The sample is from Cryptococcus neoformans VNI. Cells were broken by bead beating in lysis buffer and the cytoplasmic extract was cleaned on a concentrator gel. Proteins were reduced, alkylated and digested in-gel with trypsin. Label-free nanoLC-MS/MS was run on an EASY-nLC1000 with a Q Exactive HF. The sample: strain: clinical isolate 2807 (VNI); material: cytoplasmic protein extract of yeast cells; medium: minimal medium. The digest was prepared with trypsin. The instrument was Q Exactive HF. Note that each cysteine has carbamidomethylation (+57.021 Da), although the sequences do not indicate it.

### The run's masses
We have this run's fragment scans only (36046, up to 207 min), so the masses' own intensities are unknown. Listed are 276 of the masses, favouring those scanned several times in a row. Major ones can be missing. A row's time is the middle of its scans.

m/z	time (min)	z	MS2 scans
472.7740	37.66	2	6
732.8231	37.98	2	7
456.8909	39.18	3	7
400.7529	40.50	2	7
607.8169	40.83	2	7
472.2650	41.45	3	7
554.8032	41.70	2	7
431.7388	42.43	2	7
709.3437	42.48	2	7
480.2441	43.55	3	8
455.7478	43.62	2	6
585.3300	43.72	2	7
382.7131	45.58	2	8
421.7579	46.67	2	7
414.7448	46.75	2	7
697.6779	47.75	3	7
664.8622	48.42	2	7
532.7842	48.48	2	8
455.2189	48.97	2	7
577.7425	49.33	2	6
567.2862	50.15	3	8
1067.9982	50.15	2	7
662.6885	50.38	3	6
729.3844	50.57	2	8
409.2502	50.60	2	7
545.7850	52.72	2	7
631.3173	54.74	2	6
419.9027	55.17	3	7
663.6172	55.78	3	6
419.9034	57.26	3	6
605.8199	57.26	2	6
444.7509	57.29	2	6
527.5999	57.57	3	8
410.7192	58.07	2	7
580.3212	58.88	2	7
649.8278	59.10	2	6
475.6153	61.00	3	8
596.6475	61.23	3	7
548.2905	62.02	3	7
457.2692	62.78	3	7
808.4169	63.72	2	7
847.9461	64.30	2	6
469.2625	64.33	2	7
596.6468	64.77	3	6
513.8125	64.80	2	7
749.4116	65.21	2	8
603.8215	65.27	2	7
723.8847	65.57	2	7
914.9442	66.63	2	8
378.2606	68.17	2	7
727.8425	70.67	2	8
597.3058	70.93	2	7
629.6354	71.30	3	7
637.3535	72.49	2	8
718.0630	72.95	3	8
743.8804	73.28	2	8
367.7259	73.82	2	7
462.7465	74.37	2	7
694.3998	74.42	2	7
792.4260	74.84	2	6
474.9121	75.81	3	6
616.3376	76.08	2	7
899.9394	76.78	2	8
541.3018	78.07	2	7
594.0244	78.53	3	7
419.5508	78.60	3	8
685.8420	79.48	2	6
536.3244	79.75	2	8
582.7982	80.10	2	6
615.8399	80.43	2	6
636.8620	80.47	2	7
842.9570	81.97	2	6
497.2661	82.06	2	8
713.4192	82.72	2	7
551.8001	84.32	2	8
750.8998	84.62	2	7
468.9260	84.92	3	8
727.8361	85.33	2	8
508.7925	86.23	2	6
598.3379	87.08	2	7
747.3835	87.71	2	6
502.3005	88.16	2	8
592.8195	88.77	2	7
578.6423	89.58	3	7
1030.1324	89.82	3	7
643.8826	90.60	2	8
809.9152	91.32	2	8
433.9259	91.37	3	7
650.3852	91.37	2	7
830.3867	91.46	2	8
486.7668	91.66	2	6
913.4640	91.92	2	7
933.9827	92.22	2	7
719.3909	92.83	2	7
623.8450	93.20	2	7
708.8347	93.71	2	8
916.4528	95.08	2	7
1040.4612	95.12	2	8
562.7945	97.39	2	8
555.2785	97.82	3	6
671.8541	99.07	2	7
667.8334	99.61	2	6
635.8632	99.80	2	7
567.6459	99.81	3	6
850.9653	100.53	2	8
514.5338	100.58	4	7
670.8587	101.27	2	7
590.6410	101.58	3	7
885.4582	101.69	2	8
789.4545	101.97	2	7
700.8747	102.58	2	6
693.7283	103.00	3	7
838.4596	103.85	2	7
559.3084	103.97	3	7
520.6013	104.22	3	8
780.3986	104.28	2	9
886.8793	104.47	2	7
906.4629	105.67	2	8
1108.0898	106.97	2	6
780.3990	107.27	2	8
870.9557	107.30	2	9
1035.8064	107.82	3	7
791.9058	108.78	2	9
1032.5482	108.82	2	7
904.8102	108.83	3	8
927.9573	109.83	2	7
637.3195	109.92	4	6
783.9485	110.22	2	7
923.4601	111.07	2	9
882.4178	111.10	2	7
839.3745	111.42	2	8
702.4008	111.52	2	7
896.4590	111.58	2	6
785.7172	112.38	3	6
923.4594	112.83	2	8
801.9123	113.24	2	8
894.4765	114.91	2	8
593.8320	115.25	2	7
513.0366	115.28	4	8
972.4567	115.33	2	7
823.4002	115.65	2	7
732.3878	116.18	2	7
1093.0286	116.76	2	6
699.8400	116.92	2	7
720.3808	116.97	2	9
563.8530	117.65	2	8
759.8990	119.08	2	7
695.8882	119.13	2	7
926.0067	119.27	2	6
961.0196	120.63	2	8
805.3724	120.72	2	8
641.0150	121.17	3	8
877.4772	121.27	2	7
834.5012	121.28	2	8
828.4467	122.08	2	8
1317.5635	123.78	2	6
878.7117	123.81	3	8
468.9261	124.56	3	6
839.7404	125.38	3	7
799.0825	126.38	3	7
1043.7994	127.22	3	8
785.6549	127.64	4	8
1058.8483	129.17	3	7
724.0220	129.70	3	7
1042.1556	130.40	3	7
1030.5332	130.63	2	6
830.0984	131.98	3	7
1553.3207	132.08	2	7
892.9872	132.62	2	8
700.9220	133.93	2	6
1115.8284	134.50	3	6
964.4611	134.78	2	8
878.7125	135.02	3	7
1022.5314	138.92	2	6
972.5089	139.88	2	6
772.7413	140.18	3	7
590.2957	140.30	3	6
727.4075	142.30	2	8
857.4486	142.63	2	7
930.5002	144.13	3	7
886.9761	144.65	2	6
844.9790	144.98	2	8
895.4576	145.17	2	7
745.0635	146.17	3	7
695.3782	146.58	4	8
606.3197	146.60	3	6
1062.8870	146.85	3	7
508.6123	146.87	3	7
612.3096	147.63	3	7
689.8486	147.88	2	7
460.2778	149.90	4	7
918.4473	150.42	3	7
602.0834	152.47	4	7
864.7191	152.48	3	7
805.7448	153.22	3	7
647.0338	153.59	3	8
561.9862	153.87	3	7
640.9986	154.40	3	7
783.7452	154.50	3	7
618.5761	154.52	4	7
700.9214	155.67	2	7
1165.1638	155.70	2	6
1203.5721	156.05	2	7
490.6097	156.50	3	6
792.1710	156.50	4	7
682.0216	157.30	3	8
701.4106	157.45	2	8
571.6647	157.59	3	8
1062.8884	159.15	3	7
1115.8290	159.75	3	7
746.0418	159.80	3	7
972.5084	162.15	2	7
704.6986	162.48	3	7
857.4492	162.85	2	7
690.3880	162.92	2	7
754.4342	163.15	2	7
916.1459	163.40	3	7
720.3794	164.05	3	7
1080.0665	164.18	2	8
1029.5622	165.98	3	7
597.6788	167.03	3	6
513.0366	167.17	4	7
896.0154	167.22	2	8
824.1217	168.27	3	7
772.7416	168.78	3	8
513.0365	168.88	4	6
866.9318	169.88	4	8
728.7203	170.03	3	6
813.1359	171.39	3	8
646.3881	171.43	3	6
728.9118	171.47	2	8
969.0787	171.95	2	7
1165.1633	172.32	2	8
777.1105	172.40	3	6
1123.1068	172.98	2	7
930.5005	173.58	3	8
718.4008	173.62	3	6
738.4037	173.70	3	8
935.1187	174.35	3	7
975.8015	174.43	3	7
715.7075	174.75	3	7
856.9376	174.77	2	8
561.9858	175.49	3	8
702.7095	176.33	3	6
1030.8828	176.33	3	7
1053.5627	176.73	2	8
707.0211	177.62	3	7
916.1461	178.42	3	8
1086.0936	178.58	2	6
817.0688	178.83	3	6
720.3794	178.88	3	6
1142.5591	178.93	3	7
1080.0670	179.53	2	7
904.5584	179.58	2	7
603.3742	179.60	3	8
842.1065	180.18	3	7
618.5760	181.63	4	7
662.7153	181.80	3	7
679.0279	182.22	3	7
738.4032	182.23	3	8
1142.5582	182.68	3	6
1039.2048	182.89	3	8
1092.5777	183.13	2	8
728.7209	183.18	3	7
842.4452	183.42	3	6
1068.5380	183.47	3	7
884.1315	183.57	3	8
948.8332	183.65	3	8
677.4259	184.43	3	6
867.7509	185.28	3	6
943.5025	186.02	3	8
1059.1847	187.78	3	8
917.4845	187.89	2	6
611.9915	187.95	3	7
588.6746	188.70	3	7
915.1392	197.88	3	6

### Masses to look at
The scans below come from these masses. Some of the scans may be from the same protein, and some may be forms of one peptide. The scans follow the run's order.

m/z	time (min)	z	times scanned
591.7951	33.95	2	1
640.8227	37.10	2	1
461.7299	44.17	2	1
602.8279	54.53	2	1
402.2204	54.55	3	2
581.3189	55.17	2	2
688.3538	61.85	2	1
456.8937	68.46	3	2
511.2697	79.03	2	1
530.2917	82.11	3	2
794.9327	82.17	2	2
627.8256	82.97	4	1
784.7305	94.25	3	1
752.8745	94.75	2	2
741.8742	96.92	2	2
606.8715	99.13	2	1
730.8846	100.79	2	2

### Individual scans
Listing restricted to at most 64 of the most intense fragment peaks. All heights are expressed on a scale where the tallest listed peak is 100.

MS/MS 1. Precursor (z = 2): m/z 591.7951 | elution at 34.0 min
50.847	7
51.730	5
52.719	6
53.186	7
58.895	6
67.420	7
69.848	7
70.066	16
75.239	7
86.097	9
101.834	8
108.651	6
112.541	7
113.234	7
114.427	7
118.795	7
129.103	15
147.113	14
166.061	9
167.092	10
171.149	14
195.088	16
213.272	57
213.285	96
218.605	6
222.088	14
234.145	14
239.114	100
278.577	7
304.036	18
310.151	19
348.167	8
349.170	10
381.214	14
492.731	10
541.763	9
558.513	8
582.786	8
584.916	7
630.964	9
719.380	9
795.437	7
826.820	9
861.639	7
Candidates, best first:
- THATVYEFSK, secure
Assignments:
m/z 147.113: y(1)+
m/z 234.145: y(2)+
m/z 381.214: y(3)+
m/z 239.114: b(2)+
m/z 310.151: b(3)+
m/z 129.103: y(1)-H2O+
m/z 582.786: parent-H2O++

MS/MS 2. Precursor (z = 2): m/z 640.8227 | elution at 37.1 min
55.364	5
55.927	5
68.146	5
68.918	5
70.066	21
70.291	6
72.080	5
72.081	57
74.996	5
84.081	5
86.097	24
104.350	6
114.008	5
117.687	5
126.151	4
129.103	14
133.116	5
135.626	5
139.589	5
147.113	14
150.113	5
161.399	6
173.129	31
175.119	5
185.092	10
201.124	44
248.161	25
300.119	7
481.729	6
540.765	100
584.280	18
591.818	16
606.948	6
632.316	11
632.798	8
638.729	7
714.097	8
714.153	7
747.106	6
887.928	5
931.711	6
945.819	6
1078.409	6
Candidates, best first:
- LSPSDEFKETK, uncertain
Assignments:
m/z 147.113: y(1)+
m/z 248.161: y(2)+
m/z 540.765: y(9)++
m/z 584.280: y(10)++
m/z 201.124: b(2)+
m/z 129.103: y(1)-H2O+
m/z 173.129: a(2)+
m/z 632.316: parent-NH3++
m/z 185.092: int(SP)
m/z 300.119: int(PSD)
m/z 70.066: immonium P
m/z 84.081: immonium K-NH3
m/z 86.097: immonium L/I

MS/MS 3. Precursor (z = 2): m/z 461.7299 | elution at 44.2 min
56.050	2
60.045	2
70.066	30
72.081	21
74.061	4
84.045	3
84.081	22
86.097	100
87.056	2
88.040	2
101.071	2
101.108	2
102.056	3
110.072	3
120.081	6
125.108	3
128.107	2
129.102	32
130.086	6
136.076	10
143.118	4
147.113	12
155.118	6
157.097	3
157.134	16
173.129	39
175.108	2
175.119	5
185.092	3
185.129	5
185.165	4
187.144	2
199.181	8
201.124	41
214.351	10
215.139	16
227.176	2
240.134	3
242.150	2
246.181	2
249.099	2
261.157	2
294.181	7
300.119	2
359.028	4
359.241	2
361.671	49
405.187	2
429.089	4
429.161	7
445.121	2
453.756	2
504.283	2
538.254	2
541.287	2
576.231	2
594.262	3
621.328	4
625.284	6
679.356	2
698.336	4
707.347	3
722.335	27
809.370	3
Candidates, best first:
- LSPSDEFK, secure
Assignments:
m/z 147.113: y(1)+
m/z 294.181: y(2)+
m/z 538.254: y(4)+
m/z 625.284: y(5)+
m/z 722.335: y(6)+
m/z 361.671: y(6)++
m/z 809.370: y(7)+
m/z 405.187: y(7)++
m/z 201.124: b(2)+
m/z 129.102: y(1)-H2O+
m/z 130.086: y(1)-NH3+
m/z 173.129: a(2)+
m/z 157.097: int(SP-CO)
m/z 185.092: int(SP)
m/z 300.119: int(PSD)
m/z 429.161: int(PSDE)
m/z 576.231: int(PSDEF)
m/z 60.045: immonium S
m/z 70.066: immonium P
m/z 84.045: immonium E-H2O
m/z 84.081: immonium K-NH3
m/z 86.097: immonium L/I
m/z 88.040: immonium D
m/z 101.108: immonium K
m/z 102.056: immonium E
m/z 120.081: immonium F

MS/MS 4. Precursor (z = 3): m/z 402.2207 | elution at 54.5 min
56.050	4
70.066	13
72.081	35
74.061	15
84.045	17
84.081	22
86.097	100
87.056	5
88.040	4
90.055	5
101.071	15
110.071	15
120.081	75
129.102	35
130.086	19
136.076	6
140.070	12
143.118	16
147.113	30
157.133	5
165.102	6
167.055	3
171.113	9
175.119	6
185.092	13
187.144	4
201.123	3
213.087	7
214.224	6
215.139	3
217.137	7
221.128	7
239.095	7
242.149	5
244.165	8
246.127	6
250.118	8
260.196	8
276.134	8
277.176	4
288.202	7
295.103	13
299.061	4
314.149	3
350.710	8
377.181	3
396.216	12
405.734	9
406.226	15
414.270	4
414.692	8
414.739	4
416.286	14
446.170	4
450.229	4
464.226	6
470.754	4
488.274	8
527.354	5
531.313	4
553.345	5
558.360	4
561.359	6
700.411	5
Candidates, best first:
- QTFQFHGVIK, secure
Assignments:
m/z 147.113: y(1)+
m/z 74.061: y(1)++
m/z 260.196: y(2)+
m/z 416.286: y(4)+
m/z 553.345: y(5)+
m/z 277.176: y(5)++
m/z 700.411: y(6)+
m/z 350.710: y(6)++
m/z 414.739: y(7)++
m/z 488.274: y(8)++
m/z 377.181: b(3)+
m/z 129.102: y(1)-H2O+
m/z 130.086: y(1)-NH3+
m/z 406.226: y(7)-NH3++
m/z 213.087: b(2)-NH3+
m/z 414.692: b(7)-H2O++
m/z 464.226: b(8)-H2O++
m/z 101.071: a(1)+
m/z 396.216: parent-H2O+++
m/z 276.134: int(FQ)
m/z 72.081: immonium V
m/z 84.045: immonium Q-NH3
m/z 84.081: immonium K-NH3
m/z 86.097: immonium L/I
m/z 110.071: immonium H
m/z 120.081: immonium F

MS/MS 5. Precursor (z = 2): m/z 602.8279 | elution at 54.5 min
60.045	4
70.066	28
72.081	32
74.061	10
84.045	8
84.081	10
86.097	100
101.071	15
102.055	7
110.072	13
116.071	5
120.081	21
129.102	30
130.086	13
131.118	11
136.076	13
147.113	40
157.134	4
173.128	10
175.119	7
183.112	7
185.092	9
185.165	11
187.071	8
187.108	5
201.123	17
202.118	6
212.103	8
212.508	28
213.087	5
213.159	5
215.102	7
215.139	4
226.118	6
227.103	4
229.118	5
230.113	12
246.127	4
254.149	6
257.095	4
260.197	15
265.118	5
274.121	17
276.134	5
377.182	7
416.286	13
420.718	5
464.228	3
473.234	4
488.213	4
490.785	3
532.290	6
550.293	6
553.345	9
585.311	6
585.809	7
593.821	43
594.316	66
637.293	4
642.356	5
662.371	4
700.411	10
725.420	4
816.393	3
Same neutral mass as scan 4, at another charge and at about the same time. The peaks in common include that scan's b(3)+, y(1)+, y(2)+, y(4)+, y(5)+ and y(6)+.
Candidates, best first:
- QTFQFHGVIK, secure
Assignments:
m/z 147.113: y(1)+
m/z 260.197: y(2)+
m/z 416.286: y(4)+
m/z 553.345: y(5)+
m/z 700.411: y(6)+
m/z 230.113: b(2)+
m/z 377.182: b(3)+
m/z 473.234: b(8)++
m/z 129.102: y(1)-H2O+
m/z 130.086: y(1)-NH3+
m/z 212.103: b(2)-H2O+
m/z 213.087: b(2)-NH3+
m/z 488.213: b(4)-NH3+
m/z 464.228: b(8)-H2O++
m/z 101.071: a(1)+
m/z 202.118: a(2)+
m/z 593.821: parent-H2O++
m/z 594.316: parent-NH3++
m/z 185.165: int(VI-CO)
m/z 213.159: int(VI)
m/z 276.134: int(FQ)
m/z 72.081: immonium V
m/z 74.061: immonium T
m/z 84.045: immonium Q-NH3
m/z 84.081: immonium K-NH3
m/z 86.097: immonium L/I
m/z 110.072: immonium H
m/z 120.081: immonium F

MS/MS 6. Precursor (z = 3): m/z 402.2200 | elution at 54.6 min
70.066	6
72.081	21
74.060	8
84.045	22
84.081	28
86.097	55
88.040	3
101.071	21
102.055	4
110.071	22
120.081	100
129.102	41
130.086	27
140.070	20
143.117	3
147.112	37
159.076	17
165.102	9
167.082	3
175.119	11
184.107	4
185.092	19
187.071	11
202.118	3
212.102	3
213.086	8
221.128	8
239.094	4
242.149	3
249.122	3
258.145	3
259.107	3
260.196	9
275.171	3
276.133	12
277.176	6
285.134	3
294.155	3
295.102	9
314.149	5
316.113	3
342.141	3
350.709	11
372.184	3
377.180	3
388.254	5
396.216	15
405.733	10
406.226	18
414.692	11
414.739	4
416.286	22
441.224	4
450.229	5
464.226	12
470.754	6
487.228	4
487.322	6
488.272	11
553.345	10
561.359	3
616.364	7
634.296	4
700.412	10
The same precursor as scan 4 and at about the same time. Shared peaks include that scan's y(2)+, y(4)+, y(5)+, y(5)++, y(6)+, y(6)++, y(7)++ and y(8)++.
Candidates, best first:
- QTFQFHGVIK, secure
Assignments:
m/z 147.112: y(1)+
m/z 74.060: y(1)++
m/z 260.196: y(2)+
m/z 416.286: y(4)+
m/z 553.345: y(5)+
m/z 277.176: y(5)++
m/z 700.412: y(6)+
m/z 350.709: y(6)++
m/z 414.739: y(7)++
m/z 488.272: y(8)++
m/z 377.180: b(3)+
m/z 129.102: y(1)-H2O+
m/z 130.086: y(1)-NH3+
m/z 406.226: y(7)-NH3++
m/z 212.102: b(2)-H2O+
m/z 213.086: b(2)-NH3+
m/z 487.228: b(4)-H2O+
m/z 634.296: b(5)-H2O+
m/z 414.692: b(7)-H2O++
m/z 464.226: b(8)-H2O++
m/z 101.071: a(1)+
m/z 202.118: a(2)+
m/z 396.216: parent-H2O+++
m/z 221.128: int(TF-CO)
m/z 249.122: int(TF)
m/z 276.133: int(FQ)
m/z 285.134: int(FH)
m/z 294.155: int(HGV)
m/z 441.224: int(FHGV)
m/z 72.081: immonium V
m/z 84.045: immonium Q-NH3
m/z 84.081: immonium K-NH3
m/z 86.097: immonium L/I
m/z 110.071: immonium H
m/z 120.081: immonium F

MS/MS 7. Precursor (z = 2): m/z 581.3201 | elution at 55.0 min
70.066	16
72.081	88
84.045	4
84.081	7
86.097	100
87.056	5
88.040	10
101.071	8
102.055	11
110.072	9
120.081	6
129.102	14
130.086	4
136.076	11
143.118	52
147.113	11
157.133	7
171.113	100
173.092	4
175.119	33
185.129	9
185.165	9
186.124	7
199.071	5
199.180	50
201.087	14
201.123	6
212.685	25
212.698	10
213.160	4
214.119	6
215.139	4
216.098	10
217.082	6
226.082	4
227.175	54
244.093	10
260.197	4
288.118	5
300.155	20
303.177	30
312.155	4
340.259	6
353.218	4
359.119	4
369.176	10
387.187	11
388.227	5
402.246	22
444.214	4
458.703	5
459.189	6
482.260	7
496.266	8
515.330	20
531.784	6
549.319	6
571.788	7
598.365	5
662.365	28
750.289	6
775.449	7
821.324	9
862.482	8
Candidates, best first:
- VAESIM(+15.99)LVQR, secure
Assignments:
m/z 175.119: y(1)+
m/z 303.177: y(2)+
m/z 402.246: y(3)+
m/z 515.330: y(4)+
m/z 662.365: y(5)+
m/z 775.449: y(6)+
m/z 388.227: y(6)++
m/z 862.482: y(7)+
m/z 496.266: y(8)++
m/z 531.784: y(9)++
m/z 171.113: b(2)+
m/z 300.155: b(3)+
m/z 387.187: b(4)+
m/z 598.365: y(5)-CH4SO+
m/z 369.176: b(4)-H2O+
m/z 482.260: b(5)-H2O+
m/z 143.118: a(2)+
m/z 549.319: parent-CH4SO++
m/z 173.092: int(AE-CO)
m/z 185.165: int(LV-CO)
m/z 199.071: int(ES-H2O)
m/z 201.087: int(AE)
m/z 201.123: int(SI)
m/z 213.160: int(LV)
m/z 217.082: int(ES)
m/z 288.118: int(AES)
m/z 72.081: immonium V
m/z 84.045: immonium E-H2O
m/z 86.097: immonium L/I
m/z 101.071: immonium Q
m/z 102.055: immonium E

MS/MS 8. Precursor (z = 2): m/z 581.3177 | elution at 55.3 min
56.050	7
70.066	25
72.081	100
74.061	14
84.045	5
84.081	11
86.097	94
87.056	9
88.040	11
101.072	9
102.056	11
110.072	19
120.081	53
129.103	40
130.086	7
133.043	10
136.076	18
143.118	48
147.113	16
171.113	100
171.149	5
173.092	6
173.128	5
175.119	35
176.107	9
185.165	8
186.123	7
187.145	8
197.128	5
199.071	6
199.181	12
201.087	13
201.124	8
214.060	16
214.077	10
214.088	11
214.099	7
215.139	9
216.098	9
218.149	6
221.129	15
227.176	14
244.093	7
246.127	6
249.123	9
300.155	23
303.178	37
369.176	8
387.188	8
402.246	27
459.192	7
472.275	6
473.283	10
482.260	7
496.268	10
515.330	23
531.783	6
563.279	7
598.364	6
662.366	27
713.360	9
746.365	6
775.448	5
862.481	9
Same precursor as scan 7 and at about the same time. The peaks in common include that scan's y(2)+, y(3)+, y(4)+, y(5)+, y(6)+, y(7)+, y(8)++ and y(9)++.
Candidates, best first:
- VAESIM(+15.99)LVQR, secure
Assignments:
m/z 175.119: y(1)+
m/z 303.178: y(2)+
m/z 402.246: y(3)+
m/z 515.330: y(4)+
m/z 662.366: y(5)+
m/z 775.448: y(6)+
m/z 862.481: y(7)+
m/z 496.268: y(8)++
m/z 531.783: y(9)++
m/z 171.113: b(2)+
m/z 300.155: b(3)+
m/z 387.188: b(4)+
m/z 598.364: y(5)-CH4SO+
m/z 369.176: b(4)-H2O+
m/z 482.260: b(5)-H2O+
m/z 143.118: a(2)+
m/z 173.092: int(AE-CO)
m/z 173.128: int(SI-CO)
m/z 201.087: int(AE)
m/z 201.124: int(SI)
m/z 473.283: int(IM(+15.99)LV)
m/z 72.081: immonium V
m/z 84.045: immonium E-H2O
m/z 86.097: immonium L/I
m/z 101.072: immonium Q
m/z 102.056: immonium E

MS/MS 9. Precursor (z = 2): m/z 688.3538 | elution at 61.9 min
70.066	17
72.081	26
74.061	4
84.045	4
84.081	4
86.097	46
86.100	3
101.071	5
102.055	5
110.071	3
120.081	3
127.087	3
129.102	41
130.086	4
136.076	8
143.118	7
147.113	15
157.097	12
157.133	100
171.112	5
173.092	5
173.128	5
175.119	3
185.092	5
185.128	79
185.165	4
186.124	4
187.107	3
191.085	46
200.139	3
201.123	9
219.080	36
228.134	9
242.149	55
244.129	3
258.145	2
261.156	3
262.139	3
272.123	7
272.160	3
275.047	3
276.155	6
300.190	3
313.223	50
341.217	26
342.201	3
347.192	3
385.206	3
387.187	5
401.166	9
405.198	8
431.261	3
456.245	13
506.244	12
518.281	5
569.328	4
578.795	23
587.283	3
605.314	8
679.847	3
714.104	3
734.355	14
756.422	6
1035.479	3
Candidates, best first:
- ALGVDSVEVTEEK, secure
Assignments:
m/z 147.113: y(1)+
m/z 276.155: y(2)+
m/z 405.198: y(3)+
m/z 506.244: y(4)+
m/z 605.314: y(5)+
m/z 734.355: y(6)+
m/z 1035.479: y(9)+
m/z 185.128: b(2)+
m/z 242.149: b(3)+
m/z 341.217: b(4)+
m/z 456.245: b(5)+
m/z 129.102: y(1)-H2O+
m/z 130.086: y(1)-NH3+
m/z 258.145: y(2)-H2O+
m/z 387.187: y(3)-H2O+
m/z 587.283: y(11)-H2O++
m/z 157.133: a(2)+
m/z 313.223: a(4)+
m/z 143.118: int(LG-CO)
m/z 157.097: int(GV)
m/z 171.112: int(LG)
m/z 173.128: int(VT-CO)
m/z 187.107: int(SV)
m/z 201.123: int(VT)
m/z 272.123: int(GVD)
m/z 385.206: int(LGVD)
m/z 72.081: immonium V
m/z 74.061: immonium T
m/z 84.045: immonium E-H2O
m/z 84.081: immonium K-NH3
m/z 86.097: immonium L/I
m/z 102.055: immonium E

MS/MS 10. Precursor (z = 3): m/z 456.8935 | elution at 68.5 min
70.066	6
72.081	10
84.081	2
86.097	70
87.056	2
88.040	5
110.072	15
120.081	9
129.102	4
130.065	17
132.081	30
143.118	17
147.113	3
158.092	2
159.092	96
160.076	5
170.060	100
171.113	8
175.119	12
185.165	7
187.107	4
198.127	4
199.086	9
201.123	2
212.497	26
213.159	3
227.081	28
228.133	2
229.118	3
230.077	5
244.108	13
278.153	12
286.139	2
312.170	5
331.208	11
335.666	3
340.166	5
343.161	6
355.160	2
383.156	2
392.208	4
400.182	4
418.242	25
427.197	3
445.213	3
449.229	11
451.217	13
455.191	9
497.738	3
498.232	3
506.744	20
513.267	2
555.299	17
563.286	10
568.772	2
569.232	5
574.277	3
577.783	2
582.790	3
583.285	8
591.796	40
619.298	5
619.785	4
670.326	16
Candidates, best first:
- WGLDNLDHSGVR, secure
Assignments:
m/z 175.119: y(1)+
m/z 331.208: y(3)+
m/z 418.242: y(4)+
m/z 555.299: y(5)+
m/z 278.153: y(5)++
m/z 670.326: y(6)+
m/z 335.666: y(6)++
m/z 392.208: y(7)++
m/z 449.229: y(8)++
m/z 506.744: y(9)++
m/z 563.286: y(10)++
m/z 591.796: y(11)++
m/z 244.108: b(2)+
m/z 158.092: y(1)-NH3+
m/z 497.738: y(9)-H2O++
m/z 498.232: y(9)-NH3++
m/z 582.790: y(11)-H2O++
m/z 583.285: y(11)-NH3++
m/z 569.232: b(5)-NH3+
m/z 451.217: parent-NH3+++
m/z 143.118: int(GL-CO)
m/z 171.113: int(GL)
m/z 201.123: int(LD-CO)
m/z 228.133: int(NL)
m/z 229.118: int(LD)
m/z 230.077: int(DN)
m/z 286.139: int(GLD)
m/z 343.161: int(LDN)
m/z 400.182: int(GLDN)
m/z 72.081: immonium V
m/z 86.097: immonium L/I
m/z 87.056: immonium N
m/z 88.040: immonium D
m/z 110.072: immonium H
m/z 159.092: immonium W

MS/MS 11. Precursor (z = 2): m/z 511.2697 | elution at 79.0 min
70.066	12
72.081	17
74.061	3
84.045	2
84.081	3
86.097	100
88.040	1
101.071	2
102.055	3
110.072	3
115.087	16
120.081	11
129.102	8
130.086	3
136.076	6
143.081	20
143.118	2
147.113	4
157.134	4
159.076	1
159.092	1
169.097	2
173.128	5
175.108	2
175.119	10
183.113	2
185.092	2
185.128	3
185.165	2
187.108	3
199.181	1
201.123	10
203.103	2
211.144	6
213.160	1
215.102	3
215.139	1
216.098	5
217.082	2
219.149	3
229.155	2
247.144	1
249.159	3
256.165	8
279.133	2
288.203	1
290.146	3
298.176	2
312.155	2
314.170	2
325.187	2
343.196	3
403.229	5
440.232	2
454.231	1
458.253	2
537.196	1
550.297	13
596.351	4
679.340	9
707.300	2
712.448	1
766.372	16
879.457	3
Candidates, best first:
- AALSEFLDR, secure
Assignments:
m/z 175.119: y(1)+
m/z 290.146: y(2)+
m/z 403.229: y(3)+
m/z 550.297: y(4)+
m/z 679.340: y(5)+
m/z 766.372: y(6)+
m/z 879.457: y(7)+
m/z 440.232: y(7)++
m/z 143.081: b(2)+
m/z 256.165: b(3)+
m/z 343.196: b(4)+
m/z 325.187: b(4)-H2O+
m/z 454.231: b(5)-H2O+
m/z 115.087: a(2)+
m/z 157.134: int(AL-CO)
m/z 173.128: int(LS-CO)
m/z 183.113: int(LS-H2O)
m/z 185.128: int(AL)
m/z 201.123: int(LS)
m/z 217.082: int(SE)
m/z 84.045: immonium E-H2O
m/z 86.097: immonium L/I
m/z 88.040: immonium D
m/z 102.055: immonium E
m/z 120.081: immonium F

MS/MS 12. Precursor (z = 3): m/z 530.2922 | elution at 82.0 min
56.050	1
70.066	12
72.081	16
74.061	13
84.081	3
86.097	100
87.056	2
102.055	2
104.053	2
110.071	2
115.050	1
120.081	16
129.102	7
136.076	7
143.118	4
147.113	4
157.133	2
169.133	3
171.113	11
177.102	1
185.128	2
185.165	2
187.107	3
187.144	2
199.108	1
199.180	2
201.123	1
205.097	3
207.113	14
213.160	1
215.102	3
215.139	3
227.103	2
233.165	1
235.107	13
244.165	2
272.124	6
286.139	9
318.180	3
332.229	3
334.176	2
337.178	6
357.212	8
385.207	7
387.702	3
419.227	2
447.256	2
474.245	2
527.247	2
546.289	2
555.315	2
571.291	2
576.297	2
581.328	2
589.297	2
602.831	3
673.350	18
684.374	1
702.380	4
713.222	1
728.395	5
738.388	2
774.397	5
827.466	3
Candidates, best first:
- LGDVIGFITPEDGKK, secure
Assignments:
m/z 147.113: y(1)+
m/z 74.061: y(1)++
m/z 332.229: y(3)+
m/z 447.256: y(4)+
m/z 576.297: y(5)+
m/z 673.350: y(6)+
m/z 337.178: y(6)++
m/z 774.397: y(7)+
m/z 387.702: y(7)++
m/z 546.289: y(10)++
m/z 602.831: y(11)++
m/z 738.388: y(14)++
m/z 171.113: b(2)+
m/z 286.139: b(3)+
m/z 385.207: b(4)+
m/z 555.315: b(6)+
m/z 702.380: b(7)+
m/z 129.102: y(1)-H2O+
m/z 684.374: b(7)-H2O+
m/z 143.118: a(2)+
m/z 357.212: a(4)+
m/z 177.102: int(GF-CO)
m/z 185.165: int(VI-CO)
m/z 187.107: int(DV-CO)
m/z 187.144: int(IT-CO)
m/z 199.108: int(TP)
m/z 205.097: int(GF)
m/z 213.160: int(VI)
m/z 215.102: int(DV)
m/z 215.139: int(IT)
m/z 227.103: int(PE)
m/z 272.124: int(GDV)
m/z 318.180: int(IGF)
m/z 419.227: int(GFIT)
m/z 527.247: int(PEDGK)
m/z 70.066: immonium P
m/z 72.081: immonium V
m/z 84.081: immonium K-NH3
m/z 86.097: immonium L/I
m/z 102.055: immonium E
m/z 120.081: immonium F
Likely also present: AYVFSAYIK [z=2] - b(2)+ 235.107, b(3)+ 334.176, y(5)+ 581.328, y(6)+ 728.395, y(7)+ 827.466

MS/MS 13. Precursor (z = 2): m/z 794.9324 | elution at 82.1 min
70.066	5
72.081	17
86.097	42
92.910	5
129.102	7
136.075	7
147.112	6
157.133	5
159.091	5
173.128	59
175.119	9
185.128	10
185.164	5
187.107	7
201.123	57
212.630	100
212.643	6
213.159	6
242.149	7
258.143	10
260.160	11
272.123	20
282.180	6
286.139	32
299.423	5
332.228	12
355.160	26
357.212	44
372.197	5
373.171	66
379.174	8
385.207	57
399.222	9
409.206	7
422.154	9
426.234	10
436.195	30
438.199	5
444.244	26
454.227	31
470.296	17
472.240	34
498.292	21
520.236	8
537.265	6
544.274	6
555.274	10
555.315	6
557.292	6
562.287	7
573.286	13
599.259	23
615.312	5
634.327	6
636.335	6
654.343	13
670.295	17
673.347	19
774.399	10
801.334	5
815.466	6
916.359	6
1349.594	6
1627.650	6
The same neutral mass as scan 12, at another charge and at about the same time. The peaks in common include scan 12's b(3)+, b(4)+, b(6)+, y(1)+, y(3)+, y(6)+ and y(7)+.
Candidates, best first:
- LGDVIGFITPEDGKK, secure
Assignments:
m/z 147.112: y(1)+
m/z 332.228: y(3)+
m/z 673.347: y(6)+
m/z 774.399: y(7)+
m/z 444.244: y(8)++
m/z 286.139: b(3)+
m/z 385.207: b(4)+
m/z 498.292: b(5)+
m/z 555.315: b(6)+
m/z 815.466: b(8)+
m/z 129.102: y(1)-H2O+
m/z 258.143: a(3)+
m/z 357.212: a(4)+
m/z 470.296: a(5)+
m/z 272.123: int(GDV)
m/z 70.066: immonium P
m/z 72.081: immonium V
m/z 86.097: immonium L/I

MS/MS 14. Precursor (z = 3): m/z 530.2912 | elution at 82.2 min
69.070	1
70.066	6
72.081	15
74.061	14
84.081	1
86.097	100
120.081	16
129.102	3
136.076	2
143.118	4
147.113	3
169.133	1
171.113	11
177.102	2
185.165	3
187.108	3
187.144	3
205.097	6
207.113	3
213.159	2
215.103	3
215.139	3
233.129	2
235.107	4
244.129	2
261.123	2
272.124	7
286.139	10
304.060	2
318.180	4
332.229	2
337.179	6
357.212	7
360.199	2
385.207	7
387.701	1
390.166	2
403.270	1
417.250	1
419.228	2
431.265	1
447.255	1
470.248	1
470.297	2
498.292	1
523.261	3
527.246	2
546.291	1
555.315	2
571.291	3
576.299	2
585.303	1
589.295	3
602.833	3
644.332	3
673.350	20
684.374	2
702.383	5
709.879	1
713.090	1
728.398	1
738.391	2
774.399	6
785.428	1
The same neutral mass as scan 13, in a different charge state and at about the same time. Shared peaks include scan 13's b(3)+, b(4)+, b(5)+, b(6)+, y(1)+, y(3)+, y(6)+ and y(7)+.
Candidates, best first:
- LGDVIGFITPEDGKK, secure
Assignments:
m/z 147.113: y(1)+
m/z 74.061: y(1)++
m/z 332.229: y(3)+
m/z 447.255: y(4)+
m/z 576.299: y(5)+
m/z 673.350: y(6)+
m/z 337.179: y(6)++
m/z 774.399: y(7)+
m/z 387.701: y(7)++
m/z 546.291: y(10)++
m/z 602.833: y(11)++
m/z 709.879: y(13)++
m/z 738.391: y(14)++
m/z 171.113: b(2)+
m/z 286.139: b(3)+
m/z 385.207: b(4)+
m/z 498.292: b(5)+
m/z 555.315: b(6)+
m/z 702.383: b(7)+
m/z 129.102: y(1)-H2O+
m/z 684.374: b(7)-H2O+
m/z 143.118: a(2)+
m/z 357.212: a(4)+
m/z 470.297: a(5)+
m/z 177.102: int(GF-CO)
m/z 185.165: int(VI-CO)
m/z 187.108: int(DV-CO)
m/z 187.144: int(IT-CO)
m/z 205.097: int(GF)
m/z 213.159: int(VI)
m/z 215.103: int(DV)
m/z 215.139: int(IT)
m/z 272.124: int(GDV)
m/z 318.180: int(IGF)
m/z 417.250: int(VIGF)
m/z 419.228: int(GFIT)
m/z 431.265: int(IGFI)
m/z 527.246: int(PEDGK)
m/z 70.066: immonium P
m/z 72.081: immonium V
m/z 84.081: immonium K-NH3
m/z 86.097: immonium L/I
m/z 120.081: immonium F

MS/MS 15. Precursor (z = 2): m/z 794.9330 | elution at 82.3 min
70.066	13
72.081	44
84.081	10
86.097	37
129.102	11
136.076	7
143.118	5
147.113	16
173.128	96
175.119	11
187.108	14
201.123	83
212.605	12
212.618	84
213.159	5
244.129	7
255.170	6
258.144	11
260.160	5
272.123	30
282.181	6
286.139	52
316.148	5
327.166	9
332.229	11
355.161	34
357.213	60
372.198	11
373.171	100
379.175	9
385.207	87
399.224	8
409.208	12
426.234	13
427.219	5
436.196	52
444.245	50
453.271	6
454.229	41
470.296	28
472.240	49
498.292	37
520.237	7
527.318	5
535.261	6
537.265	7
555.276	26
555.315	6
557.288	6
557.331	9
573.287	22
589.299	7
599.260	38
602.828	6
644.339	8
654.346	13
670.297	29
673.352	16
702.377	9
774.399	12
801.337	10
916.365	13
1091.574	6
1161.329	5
The same neutral mass as scan 14, at another charge and at about the same time. Recurring here: that scan's b(5)+, b(6)+, b(7)+, y(1)+, y(3)+, y(6)+, y(7)+ and y(11)++.
Candidates, best first:
- LGDVIGFITPEDGKK, secure
Assignments:
m/z 147.113: y(1)+
m/z 332.229: y(3)+
m/z 673.352: y(6)+
m/z 774.399: y(7)+
m/z 444.245: y(8)++
m/z 1091.574: y(10)+
m/z 602.828: y(11)++
m/z 286.139: b(3)+
m/z 385.207: b(4)+
m/z 498.292: b(5)+
m/z 555.315: b(6)+
m/z 702.377: b(7)+
m/z 129.102: y(1)-H2O+
m/z 143.118: a(2)+
m/z 258.144: a(3)+
m/z 357.213: a(4)+
m/z 470.296: a(5)+
m/z 527.318: a(6)+
m/z 272.123: int(GDV)
m/z 70.066: immonium P
m/z 72.081: immonium V
m/z 84.081: immonium K-NH3
m/z 86.097: immonium L/I

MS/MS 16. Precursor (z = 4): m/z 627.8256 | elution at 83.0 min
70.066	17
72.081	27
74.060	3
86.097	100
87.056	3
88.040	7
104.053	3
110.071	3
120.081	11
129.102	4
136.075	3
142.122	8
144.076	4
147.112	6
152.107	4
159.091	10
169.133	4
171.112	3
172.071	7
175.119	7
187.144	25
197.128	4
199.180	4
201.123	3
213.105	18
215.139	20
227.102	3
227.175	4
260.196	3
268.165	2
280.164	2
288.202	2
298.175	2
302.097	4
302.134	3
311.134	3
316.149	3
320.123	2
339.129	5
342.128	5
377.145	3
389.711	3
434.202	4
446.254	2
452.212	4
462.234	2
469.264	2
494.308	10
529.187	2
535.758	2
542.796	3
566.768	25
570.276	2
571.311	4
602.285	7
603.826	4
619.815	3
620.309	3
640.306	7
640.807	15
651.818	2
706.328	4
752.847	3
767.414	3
Candidates, best first:
- LTANQHLILSDVAPEDLDEMKR, probable
Assignments:
m/z 175.119: y(1)+
m/z 566.768: y(9)++
m/z 602.285: y(10)++
m/z 651.818: y(11)++
m/z 752.847: y(13)++
m/z 215.139: b(2)+
m/z 389.711: b(7)++
m/z 446.254: b(8)++
m/z 603.826: b(11)++
m/z 197.128: b(2)-H2O+
m/z 268.165: b(3)-H2O+
m/z 187.144: a(2)+
m/z 171.112: int(VA)
m/z 199.180: int(LI-CO)
m/z 201.123: int(LS)
m/z 227.102: int(PE)
m/z 227.175: int(LI)
m/z 302.134: int(SDV)
m/z 316.149: int(LSD)
m/z 342.128: int(PED)
m/z 70.066: immonium P
m/z 72.081: immonium V
m/z 74.060: immonium T
m/z 86.097: immonium L/I
m/z 87.056: immonium N
m/z 88.040: immonium D
m/z 104.053: immonium M
m/z 110.071: immonium H

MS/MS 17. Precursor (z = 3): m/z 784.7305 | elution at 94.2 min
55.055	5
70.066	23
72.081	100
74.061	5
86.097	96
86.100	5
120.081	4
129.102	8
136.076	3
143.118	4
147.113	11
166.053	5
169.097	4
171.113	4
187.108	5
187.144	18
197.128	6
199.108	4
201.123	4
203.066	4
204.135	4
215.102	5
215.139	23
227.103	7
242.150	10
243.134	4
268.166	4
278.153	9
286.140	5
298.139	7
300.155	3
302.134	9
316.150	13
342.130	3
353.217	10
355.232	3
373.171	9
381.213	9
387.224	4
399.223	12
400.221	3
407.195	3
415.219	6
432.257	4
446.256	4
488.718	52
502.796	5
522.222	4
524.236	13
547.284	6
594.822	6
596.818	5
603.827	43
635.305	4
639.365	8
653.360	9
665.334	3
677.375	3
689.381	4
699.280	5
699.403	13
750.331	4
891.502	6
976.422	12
Relative to scan 16, this peptide measures about 156.10 Da lighter. The peaks in common include scan 16's b(2)+, b(8)++ and b(11)++. Moved by the same mass, divided by the ion's charge: that scan's y(9)++ to 488.718 (y(8)++ here), y(10)++ to 524.236 (y(9)++ here).
Candidates, best first:
- LTANQHLILSDVAPEDLDEMK, secure
Assignments:
m/z 147.113: y(1)+
m/z 74.061: y(1)++
m/z 278.153: y(2)+
m/z 407.195: y(3)+
m/z 522.222: y(4)+
m/z 635.305: y(5)+
m/z 750.331: y(6)+
m/z 976.422: y(8)+
m/z 488.718: y(8)++
m/z 524.236: y(9)++
m/z 215.139: b(2)+
m/z 400.221: b(4)+
m/z 665.334: b(6)+
m/z 891.502: b(8)+
m/z 446.256: b(8)++
m/z 502.796: b(9)++
m/z 603.827: b(11)++
m/z 653.360: b(12)++
m/z 129.102: y(1)-H2O+
m/z 197.128: b(2)-H2O+
m/z 268.166: b(3)-H2O+
m/z 594.822: b(11)-H2O++
m/z 187.144: a(2)+
m/z 143.118: int(VA-CO)
m/z 169.097: int(AP)
m/z 171.113: int(VA)
m/z 187.108: int(DV-CO)
m/z 199.108: int(PE-CO)
m/z 201.123: int(LS)
m/z 203.066: int(SD)
m/z 215.102: int(DV)
m/z 227.103: int(PE)
m/z 286.140: int(DVA)
m/z 298.139: int(APE)
m/z 302.134: int(SDV)
m/z 316.150: int(LSD)
m/z 342.130: int(PED)
m/z 373.171: int(SDVA)
m/z 415.219: int(LSDV)
m/z 699.280: int(PEDLDE)
m/z 70.066: immonium P
m/z 72.081: immonium V
m/z 86.097: immonium L/I

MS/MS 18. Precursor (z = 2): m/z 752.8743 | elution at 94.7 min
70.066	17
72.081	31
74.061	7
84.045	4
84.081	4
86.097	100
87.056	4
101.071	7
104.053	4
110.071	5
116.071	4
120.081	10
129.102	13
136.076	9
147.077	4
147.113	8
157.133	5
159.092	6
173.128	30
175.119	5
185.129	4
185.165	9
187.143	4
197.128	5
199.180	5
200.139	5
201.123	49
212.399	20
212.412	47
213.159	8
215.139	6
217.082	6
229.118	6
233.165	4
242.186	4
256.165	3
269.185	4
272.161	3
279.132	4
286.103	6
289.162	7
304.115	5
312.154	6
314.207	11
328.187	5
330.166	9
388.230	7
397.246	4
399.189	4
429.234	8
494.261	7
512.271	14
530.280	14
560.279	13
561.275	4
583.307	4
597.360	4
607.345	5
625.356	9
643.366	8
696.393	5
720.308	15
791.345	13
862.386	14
Candidates, best first:
- SLLDTIAACGDVNR, secure
Assignments:
m/z 175.119: y(1)+
m/z 289.162: y(2)+
m/z 388.230: y(3)+
m/z 560.279: y(5)+
m/z 720.308: y(6)+
m/z 791.345: y(7)+
m/z 862.386: y(8)+
m/z 201.123: b(2)+
m/z 314.207: b(3)+
m/z 429.234: b(4)+
m/z 530.280: b(5)+
m/z 643.366: b(6)+
m/z 512.271: b(5)-H2O+
m/z 625.356: b(6)-H2O+
m/z 696.393: b(7)-H2O+
m/z 173.128: a(2)+
m/z 157.133: int(IA-CO)
m/z 185.129: int(IA)
m/z 187.143: int(TI-CO)
m/z 197.128: int(TI-H2O)
m/z 215.139: int(TI)
m/z 217.082: int(DT)
m/z 229.118: int(LD)
m/z 256.165: int(IAA)
m/z 312.154: int(LDT-H2O)
m/z 330.166: int(LDT)
m/z 72.081: immonium V
m/z 74.061: immonium T
m/z 86.097: immonium L/I
m/z 87.056: immonium N

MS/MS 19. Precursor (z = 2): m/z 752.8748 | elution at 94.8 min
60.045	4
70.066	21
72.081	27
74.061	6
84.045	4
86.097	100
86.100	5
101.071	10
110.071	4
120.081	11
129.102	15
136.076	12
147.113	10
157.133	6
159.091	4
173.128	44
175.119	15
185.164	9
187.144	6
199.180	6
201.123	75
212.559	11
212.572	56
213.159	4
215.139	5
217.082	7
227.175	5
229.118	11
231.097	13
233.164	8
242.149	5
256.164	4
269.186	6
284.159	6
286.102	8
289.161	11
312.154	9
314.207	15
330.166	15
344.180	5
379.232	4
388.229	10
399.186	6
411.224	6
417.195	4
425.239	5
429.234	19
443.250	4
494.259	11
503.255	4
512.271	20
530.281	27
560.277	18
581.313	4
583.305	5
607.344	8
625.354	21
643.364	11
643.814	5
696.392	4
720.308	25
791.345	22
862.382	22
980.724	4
The same precursor as scan 18 and at about the same time. The peaks in common include that scan's b(6)+, y(1)+, y(2)+, y(3)+, y(5)+, y(6)+, y(7)+ and y(8)+.
Candidates, best first:
- SLLDTIAACGDVNR, secure
Assignments:
m/z 175.119: y(1)+
m/z 289.161: y(2)+
m/z 388.229: y(3)+
m/z 503.255: y(4)+
m/z 560.277: y(5)+
m/z 720.308: y(6)+
m/z 791.345: y(7)+
m/z 862.382: y(8)+
m/z 201.123: b(2)+
m/z 314.207: b(3)+
m/z 429.234: b(4)+
m/z 530.281: b(5)+
m/z 643.364: b(6)+
m/z 643.814: y(12)-H2O++
m/z 411.224: b(4)-H2O+
m/z 512.271: b(5)-H2O+
m/z 625.354: b(6)-H2O+
m/z 696.392: b(7)-H2O+
m/z 60.045: a(1)+
m/z 173.128: a(2)+
m/z 187.144: int(TI-CO)
m/z 199.180: int(LL-CO)
m/z 215.139: int(TI)
m/z 217.082: int(DT)
m/z 227.175: int(LL)
m/z 229.118: int(LD)
m/z 256.164: int(IAA)
m/z 312.154: int(LDT-H2O)
m/z 330.166: int(LDT)
m/z 443.250: int(LLDT)
m/z 72.081: immonium V
m/z 74.061: immonium T
m/z 86.097: immonium L/I

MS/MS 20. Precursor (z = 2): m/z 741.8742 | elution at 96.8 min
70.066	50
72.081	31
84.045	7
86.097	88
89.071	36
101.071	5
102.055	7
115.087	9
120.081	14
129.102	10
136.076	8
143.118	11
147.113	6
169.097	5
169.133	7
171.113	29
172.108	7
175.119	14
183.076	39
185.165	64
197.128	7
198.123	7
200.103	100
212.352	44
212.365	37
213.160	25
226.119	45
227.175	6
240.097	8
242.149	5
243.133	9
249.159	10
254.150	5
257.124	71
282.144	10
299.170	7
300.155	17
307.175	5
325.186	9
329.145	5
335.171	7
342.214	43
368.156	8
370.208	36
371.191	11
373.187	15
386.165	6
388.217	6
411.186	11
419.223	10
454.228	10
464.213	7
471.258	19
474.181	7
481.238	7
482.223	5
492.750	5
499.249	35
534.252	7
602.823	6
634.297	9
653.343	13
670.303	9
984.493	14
Candidates, best first:
- AQGLEPAYSFMIR, secure
Assignments:
m/z 175.119: y(1)+
m/z 653.343: y(5)+
m/z 984.493: y(8)+
m/z 492.750: y(8)++
m/z 200.103: b(2)+
m/z 257.124: b(3)+
m/z 370.208: b(4)+
m/z 499.249: b(5)+
m/z 183.076: b(2)-NH3+
m/z 240.097: b(3)-NH3+
m/z 481.238: b(5)-H2O+
m/z 482.223: b(5)-NH3+
m/z 172.108: a(2)+
m/z 342.214: a(4)+
m/z 471.258: a(5)+
m/z 143.118: int(GL-CO)
m/z 169.097: int(PA)
m/z 171.113: int(GL)
m/z 243.133: int(LE)
m/z 282.144: int(GLE-H2O)
m/z 299.170: int(QGL)
m/z 300.155: int(GLE)
m/z 70.066: immonium P
m/z 84.045: immonium E-H2O
m/z 86.097: immonium L/I
m/z 101.071: immonium Q
m/z 102.055: immonium E
m/z 120.081: immonium F
m/z 136.076: immonium Y

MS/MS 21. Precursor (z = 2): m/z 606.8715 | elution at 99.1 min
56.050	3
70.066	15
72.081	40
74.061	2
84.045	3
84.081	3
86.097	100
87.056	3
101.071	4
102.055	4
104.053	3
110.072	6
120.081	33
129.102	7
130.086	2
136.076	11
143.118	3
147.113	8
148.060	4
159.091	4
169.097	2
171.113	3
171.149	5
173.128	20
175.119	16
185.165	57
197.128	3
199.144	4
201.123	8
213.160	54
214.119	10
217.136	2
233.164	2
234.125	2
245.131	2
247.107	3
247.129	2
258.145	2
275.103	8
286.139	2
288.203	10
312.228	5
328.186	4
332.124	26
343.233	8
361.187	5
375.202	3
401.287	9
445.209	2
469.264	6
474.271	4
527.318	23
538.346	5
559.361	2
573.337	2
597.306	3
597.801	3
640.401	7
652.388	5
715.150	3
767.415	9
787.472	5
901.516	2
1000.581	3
Candidates, best first:
- LVVNFLPSPVK, secure
Assignments:
m/z 147.113: y(1)+
m/z 343.233: y(3)+
m/z 527.318: y(5)+
m/z 640.401: y(6)+
m/z 787.472: y(7)+
m/z 901.516: y(8)+
m/z 1000.581: y(9)+
m/z 213.160: b(2)+
m/z 312.228: b(3)+
m/z 573.337: b(5)+
m/z 129.102: y(1)-H2O+
m/z 130.086: y(1)-NH3+
m/z 185.165: a(2)+
m/z 171.149: int(VV-CO)
m/z 197.128: int(PV)
m/z 199.144: int(VV)
m/z 214.119: int(VN)
m/z 361.187: int(VNF)
m/z 375.202: int(NFL)
m/z 474.271: int(VNFL)
m/z 70.066: immonium P
m/z 72.081: immonium V
m/z 84.081: immonium K-NH3
m/z 86.097: immonium L/I
m/z 87.056: immonium N
m/z 120.081: immonium F

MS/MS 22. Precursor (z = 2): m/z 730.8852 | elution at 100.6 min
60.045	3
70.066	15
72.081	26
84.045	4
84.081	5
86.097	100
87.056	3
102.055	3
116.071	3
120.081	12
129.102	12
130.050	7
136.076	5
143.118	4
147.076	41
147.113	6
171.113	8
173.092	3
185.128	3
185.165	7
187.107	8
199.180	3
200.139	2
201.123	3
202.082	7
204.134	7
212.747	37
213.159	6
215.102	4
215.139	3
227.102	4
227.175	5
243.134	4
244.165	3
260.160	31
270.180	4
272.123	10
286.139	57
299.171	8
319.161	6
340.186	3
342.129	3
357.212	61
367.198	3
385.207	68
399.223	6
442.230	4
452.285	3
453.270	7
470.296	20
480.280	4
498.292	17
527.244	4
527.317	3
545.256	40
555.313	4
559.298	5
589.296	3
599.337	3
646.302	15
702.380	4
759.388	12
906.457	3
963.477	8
Against scan 13, the neutral mass is about 128.09 Da lighter. Recurring here: that scan's b(3)+, b(4)+, b(5)+, b(6)+ and y(1)+. Moved by the same mass: scan 13's y(3)+ to 204.134 (y(2)+ here), y(6)+ to 545.256 (y(5)+ here), y(7)+ to 646.302 (y(6)+ here).
Candidates, best first:
- LGDVIGFITPEDGK, secure
Assignments:
m/z 147.113: y(1)+
m/z 204.134: y(2)+
m/z 319.161: y(3)+
m/z 545.256: y(5)+
m/z 646.302: y(6)+
m/z 759.388: y(7)+
m/z 906.457: y(8)+
m/z 963.477: y(9)+
m/z 171.113: b(2)+
m/z 286.139: b(3)+
m/z 385.207: b(4)+
m/z 498.292: b(5)+
m/z 555.313: b(6)+
m/z 702.380: b(7)+
m/z 129.102: y(1)-H2O+
m/z 187.107: y(2)-NH3+
m/z 527.244: y(5)-H2O+
m/z 367.198: b(4)-H2O+
m/z 480.280: b(5)-H2O+
m/z 143.118: a(2)+
m/z 357.212: a(4)+
m/z 470.296: a(5)+
m/z 527.317: a(6)+
m/z 185.165: int(VI-CO)
m/z 213.159: int(VI)
m/z 215.102: int(DV)
m/z 215.139: int(IT)
m/z 227.102: int(PE)
m/z 270.180: int(VIG)
m/z 272.123: int(GDV)
m/z 342.129: int(PED)
m/z 70.066: immonium P
m/z 72.081: immonium V
m/z 84.045: immonium E-H2O
m/z 84.081: immonium K-NH3
m/z 86.097: immonium L/I
m/z 102.055: immonium E
m/z 120.081: immonium F

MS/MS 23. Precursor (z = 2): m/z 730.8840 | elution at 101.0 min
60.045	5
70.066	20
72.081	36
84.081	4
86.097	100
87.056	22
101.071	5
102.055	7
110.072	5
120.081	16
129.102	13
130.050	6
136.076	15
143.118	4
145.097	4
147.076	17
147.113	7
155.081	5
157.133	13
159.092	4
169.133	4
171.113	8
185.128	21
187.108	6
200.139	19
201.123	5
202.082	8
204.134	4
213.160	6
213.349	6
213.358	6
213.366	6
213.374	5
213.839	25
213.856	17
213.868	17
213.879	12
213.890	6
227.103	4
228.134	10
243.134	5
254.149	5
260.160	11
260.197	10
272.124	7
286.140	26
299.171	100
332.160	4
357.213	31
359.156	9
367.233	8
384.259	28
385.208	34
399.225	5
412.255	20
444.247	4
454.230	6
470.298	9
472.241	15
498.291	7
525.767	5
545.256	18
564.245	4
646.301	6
Same precursor as scan 22 and at about the same time. Shared peaks include that scan's b(2)+, b(3)+, b(4)+, b(5)+, y(1)+, y(2)+, y(5)+ and y(6)+.
Candidates, best first:
- LGDVIGFITPEDGK, secure
Assignments:
m/z 147.113: y(1)+
m/z 204.134: y(2)+
m/z 545.256: y(5)+
m/z 646.301: y(6)+
m/z 171.113: b(2)+
m/z 286.140: b(3)+
m/z 385.208: b(4)+
m/z 498.291: b(5)+
m/z 129.102: y(1)-H2O+
m/z 187.108: y(2)-NH3+
m/z 143.118: a(2)+
m/z 357.213: a(4)+
m/z 470.298: a(5)+
m/z 272.124: int(GDV)
m/z 70.066: immonium P
m/z 72.081: immonium V
m/z 84.081: immonium K-NH3
m/z 86.097: immonium L/I
m/z 102.055: immonium E
m/z 120.081: immonium F

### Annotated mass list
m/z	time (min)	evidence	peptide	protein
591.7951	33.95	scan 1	THATVYEFSK	assimilatory sulfite reductase (NADPH) (J9VNZ3)
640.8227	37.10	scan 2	LSPSDEFKETK (uncertain)	assimilatory sulfite reductase (NADPH) (J9VNZ3), if the peptide is right
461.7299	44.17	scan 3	LSPSDEFK	assimilatory sulfite reductase (NADPH) (J9VNZ3)
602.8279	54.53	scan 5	QTFQFHGVIK	assimilatory sulfite reductase (NADPH) (J9VNZ3)
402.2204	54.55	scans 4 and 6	QTFQFHGVIK	assimilatory sulfite reductase (NADPH) (J9VNZ3)
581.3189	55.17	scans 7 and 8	VAESIM(+15.99)LVQR	assimilatory sulfite reductase (NADPH) (J9VNZ3)
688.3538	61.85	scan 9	ALGVDSVEVTEEK	assimilatory sulfite reductase (NADPH) (J9VNZ3)
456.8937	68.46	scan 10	WGLDNLDHSGVR	assimilatory sulfite reductase (NADPH) (J9VNZ3)
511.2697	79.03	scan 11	AALSEFLDR	assimilatory sulfite reductase (NADPH) (J9VNZ3)
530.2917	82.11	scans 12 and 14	LGDVIGFITPEDGKK	assimilatory sulfite reductase (NADPH) (J9VNZ3)
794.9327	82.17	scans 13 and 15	LGDVIGFITPEDGKK	assimilatory sulfite reductase (NADPH) (J9VNZ3)
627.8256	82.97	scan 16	LTANQHLILSDVAPEDLDEMKR	assimilatory sulfite reductase (NADPH) (J9VNZ3)
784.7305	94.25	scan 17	LTANQHLILSDVAPEDLDEMK	assimilatory sulfite reductase (NADPH) (J9VNZ3)
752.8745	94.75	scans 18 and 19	SLLDTIAACGDVNR	assimilatory sulfite reductase (NADPH) (J9VNZ3)
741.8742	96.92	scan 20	AQGLEPAYSFMIR	assimilatory sulfite reductase (NADPH) (J9VNZ3)
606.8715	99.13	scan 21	LVVNFLPSPVK	assimilatory sulfite reductase (NADPH) (J9VNZ3)
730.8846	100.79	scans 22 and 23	LGDVIGFITPEDGK	assimilatory sulfite reductase (NADPH) (J9VNZ3)

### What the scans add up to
- Scans 1, 3, 4, 5, 6, 7, 8, 9, 10, 11, 12, 13, 14, 15, 16, 17, 18, 19, 20, 21, 22 and 23: 14 peptides of assimilatory sulfite reductase (NADPH) (CNAG_05070, J9VNZ3). These scans cover residues 186-196, 573-581, 708-715, 786-798, 857-869, 903-912, 925-938, 951-960, 1062-1086, 1184-1205 and 1210-1221 of its 1375 residues. Scan 2 may belong here too.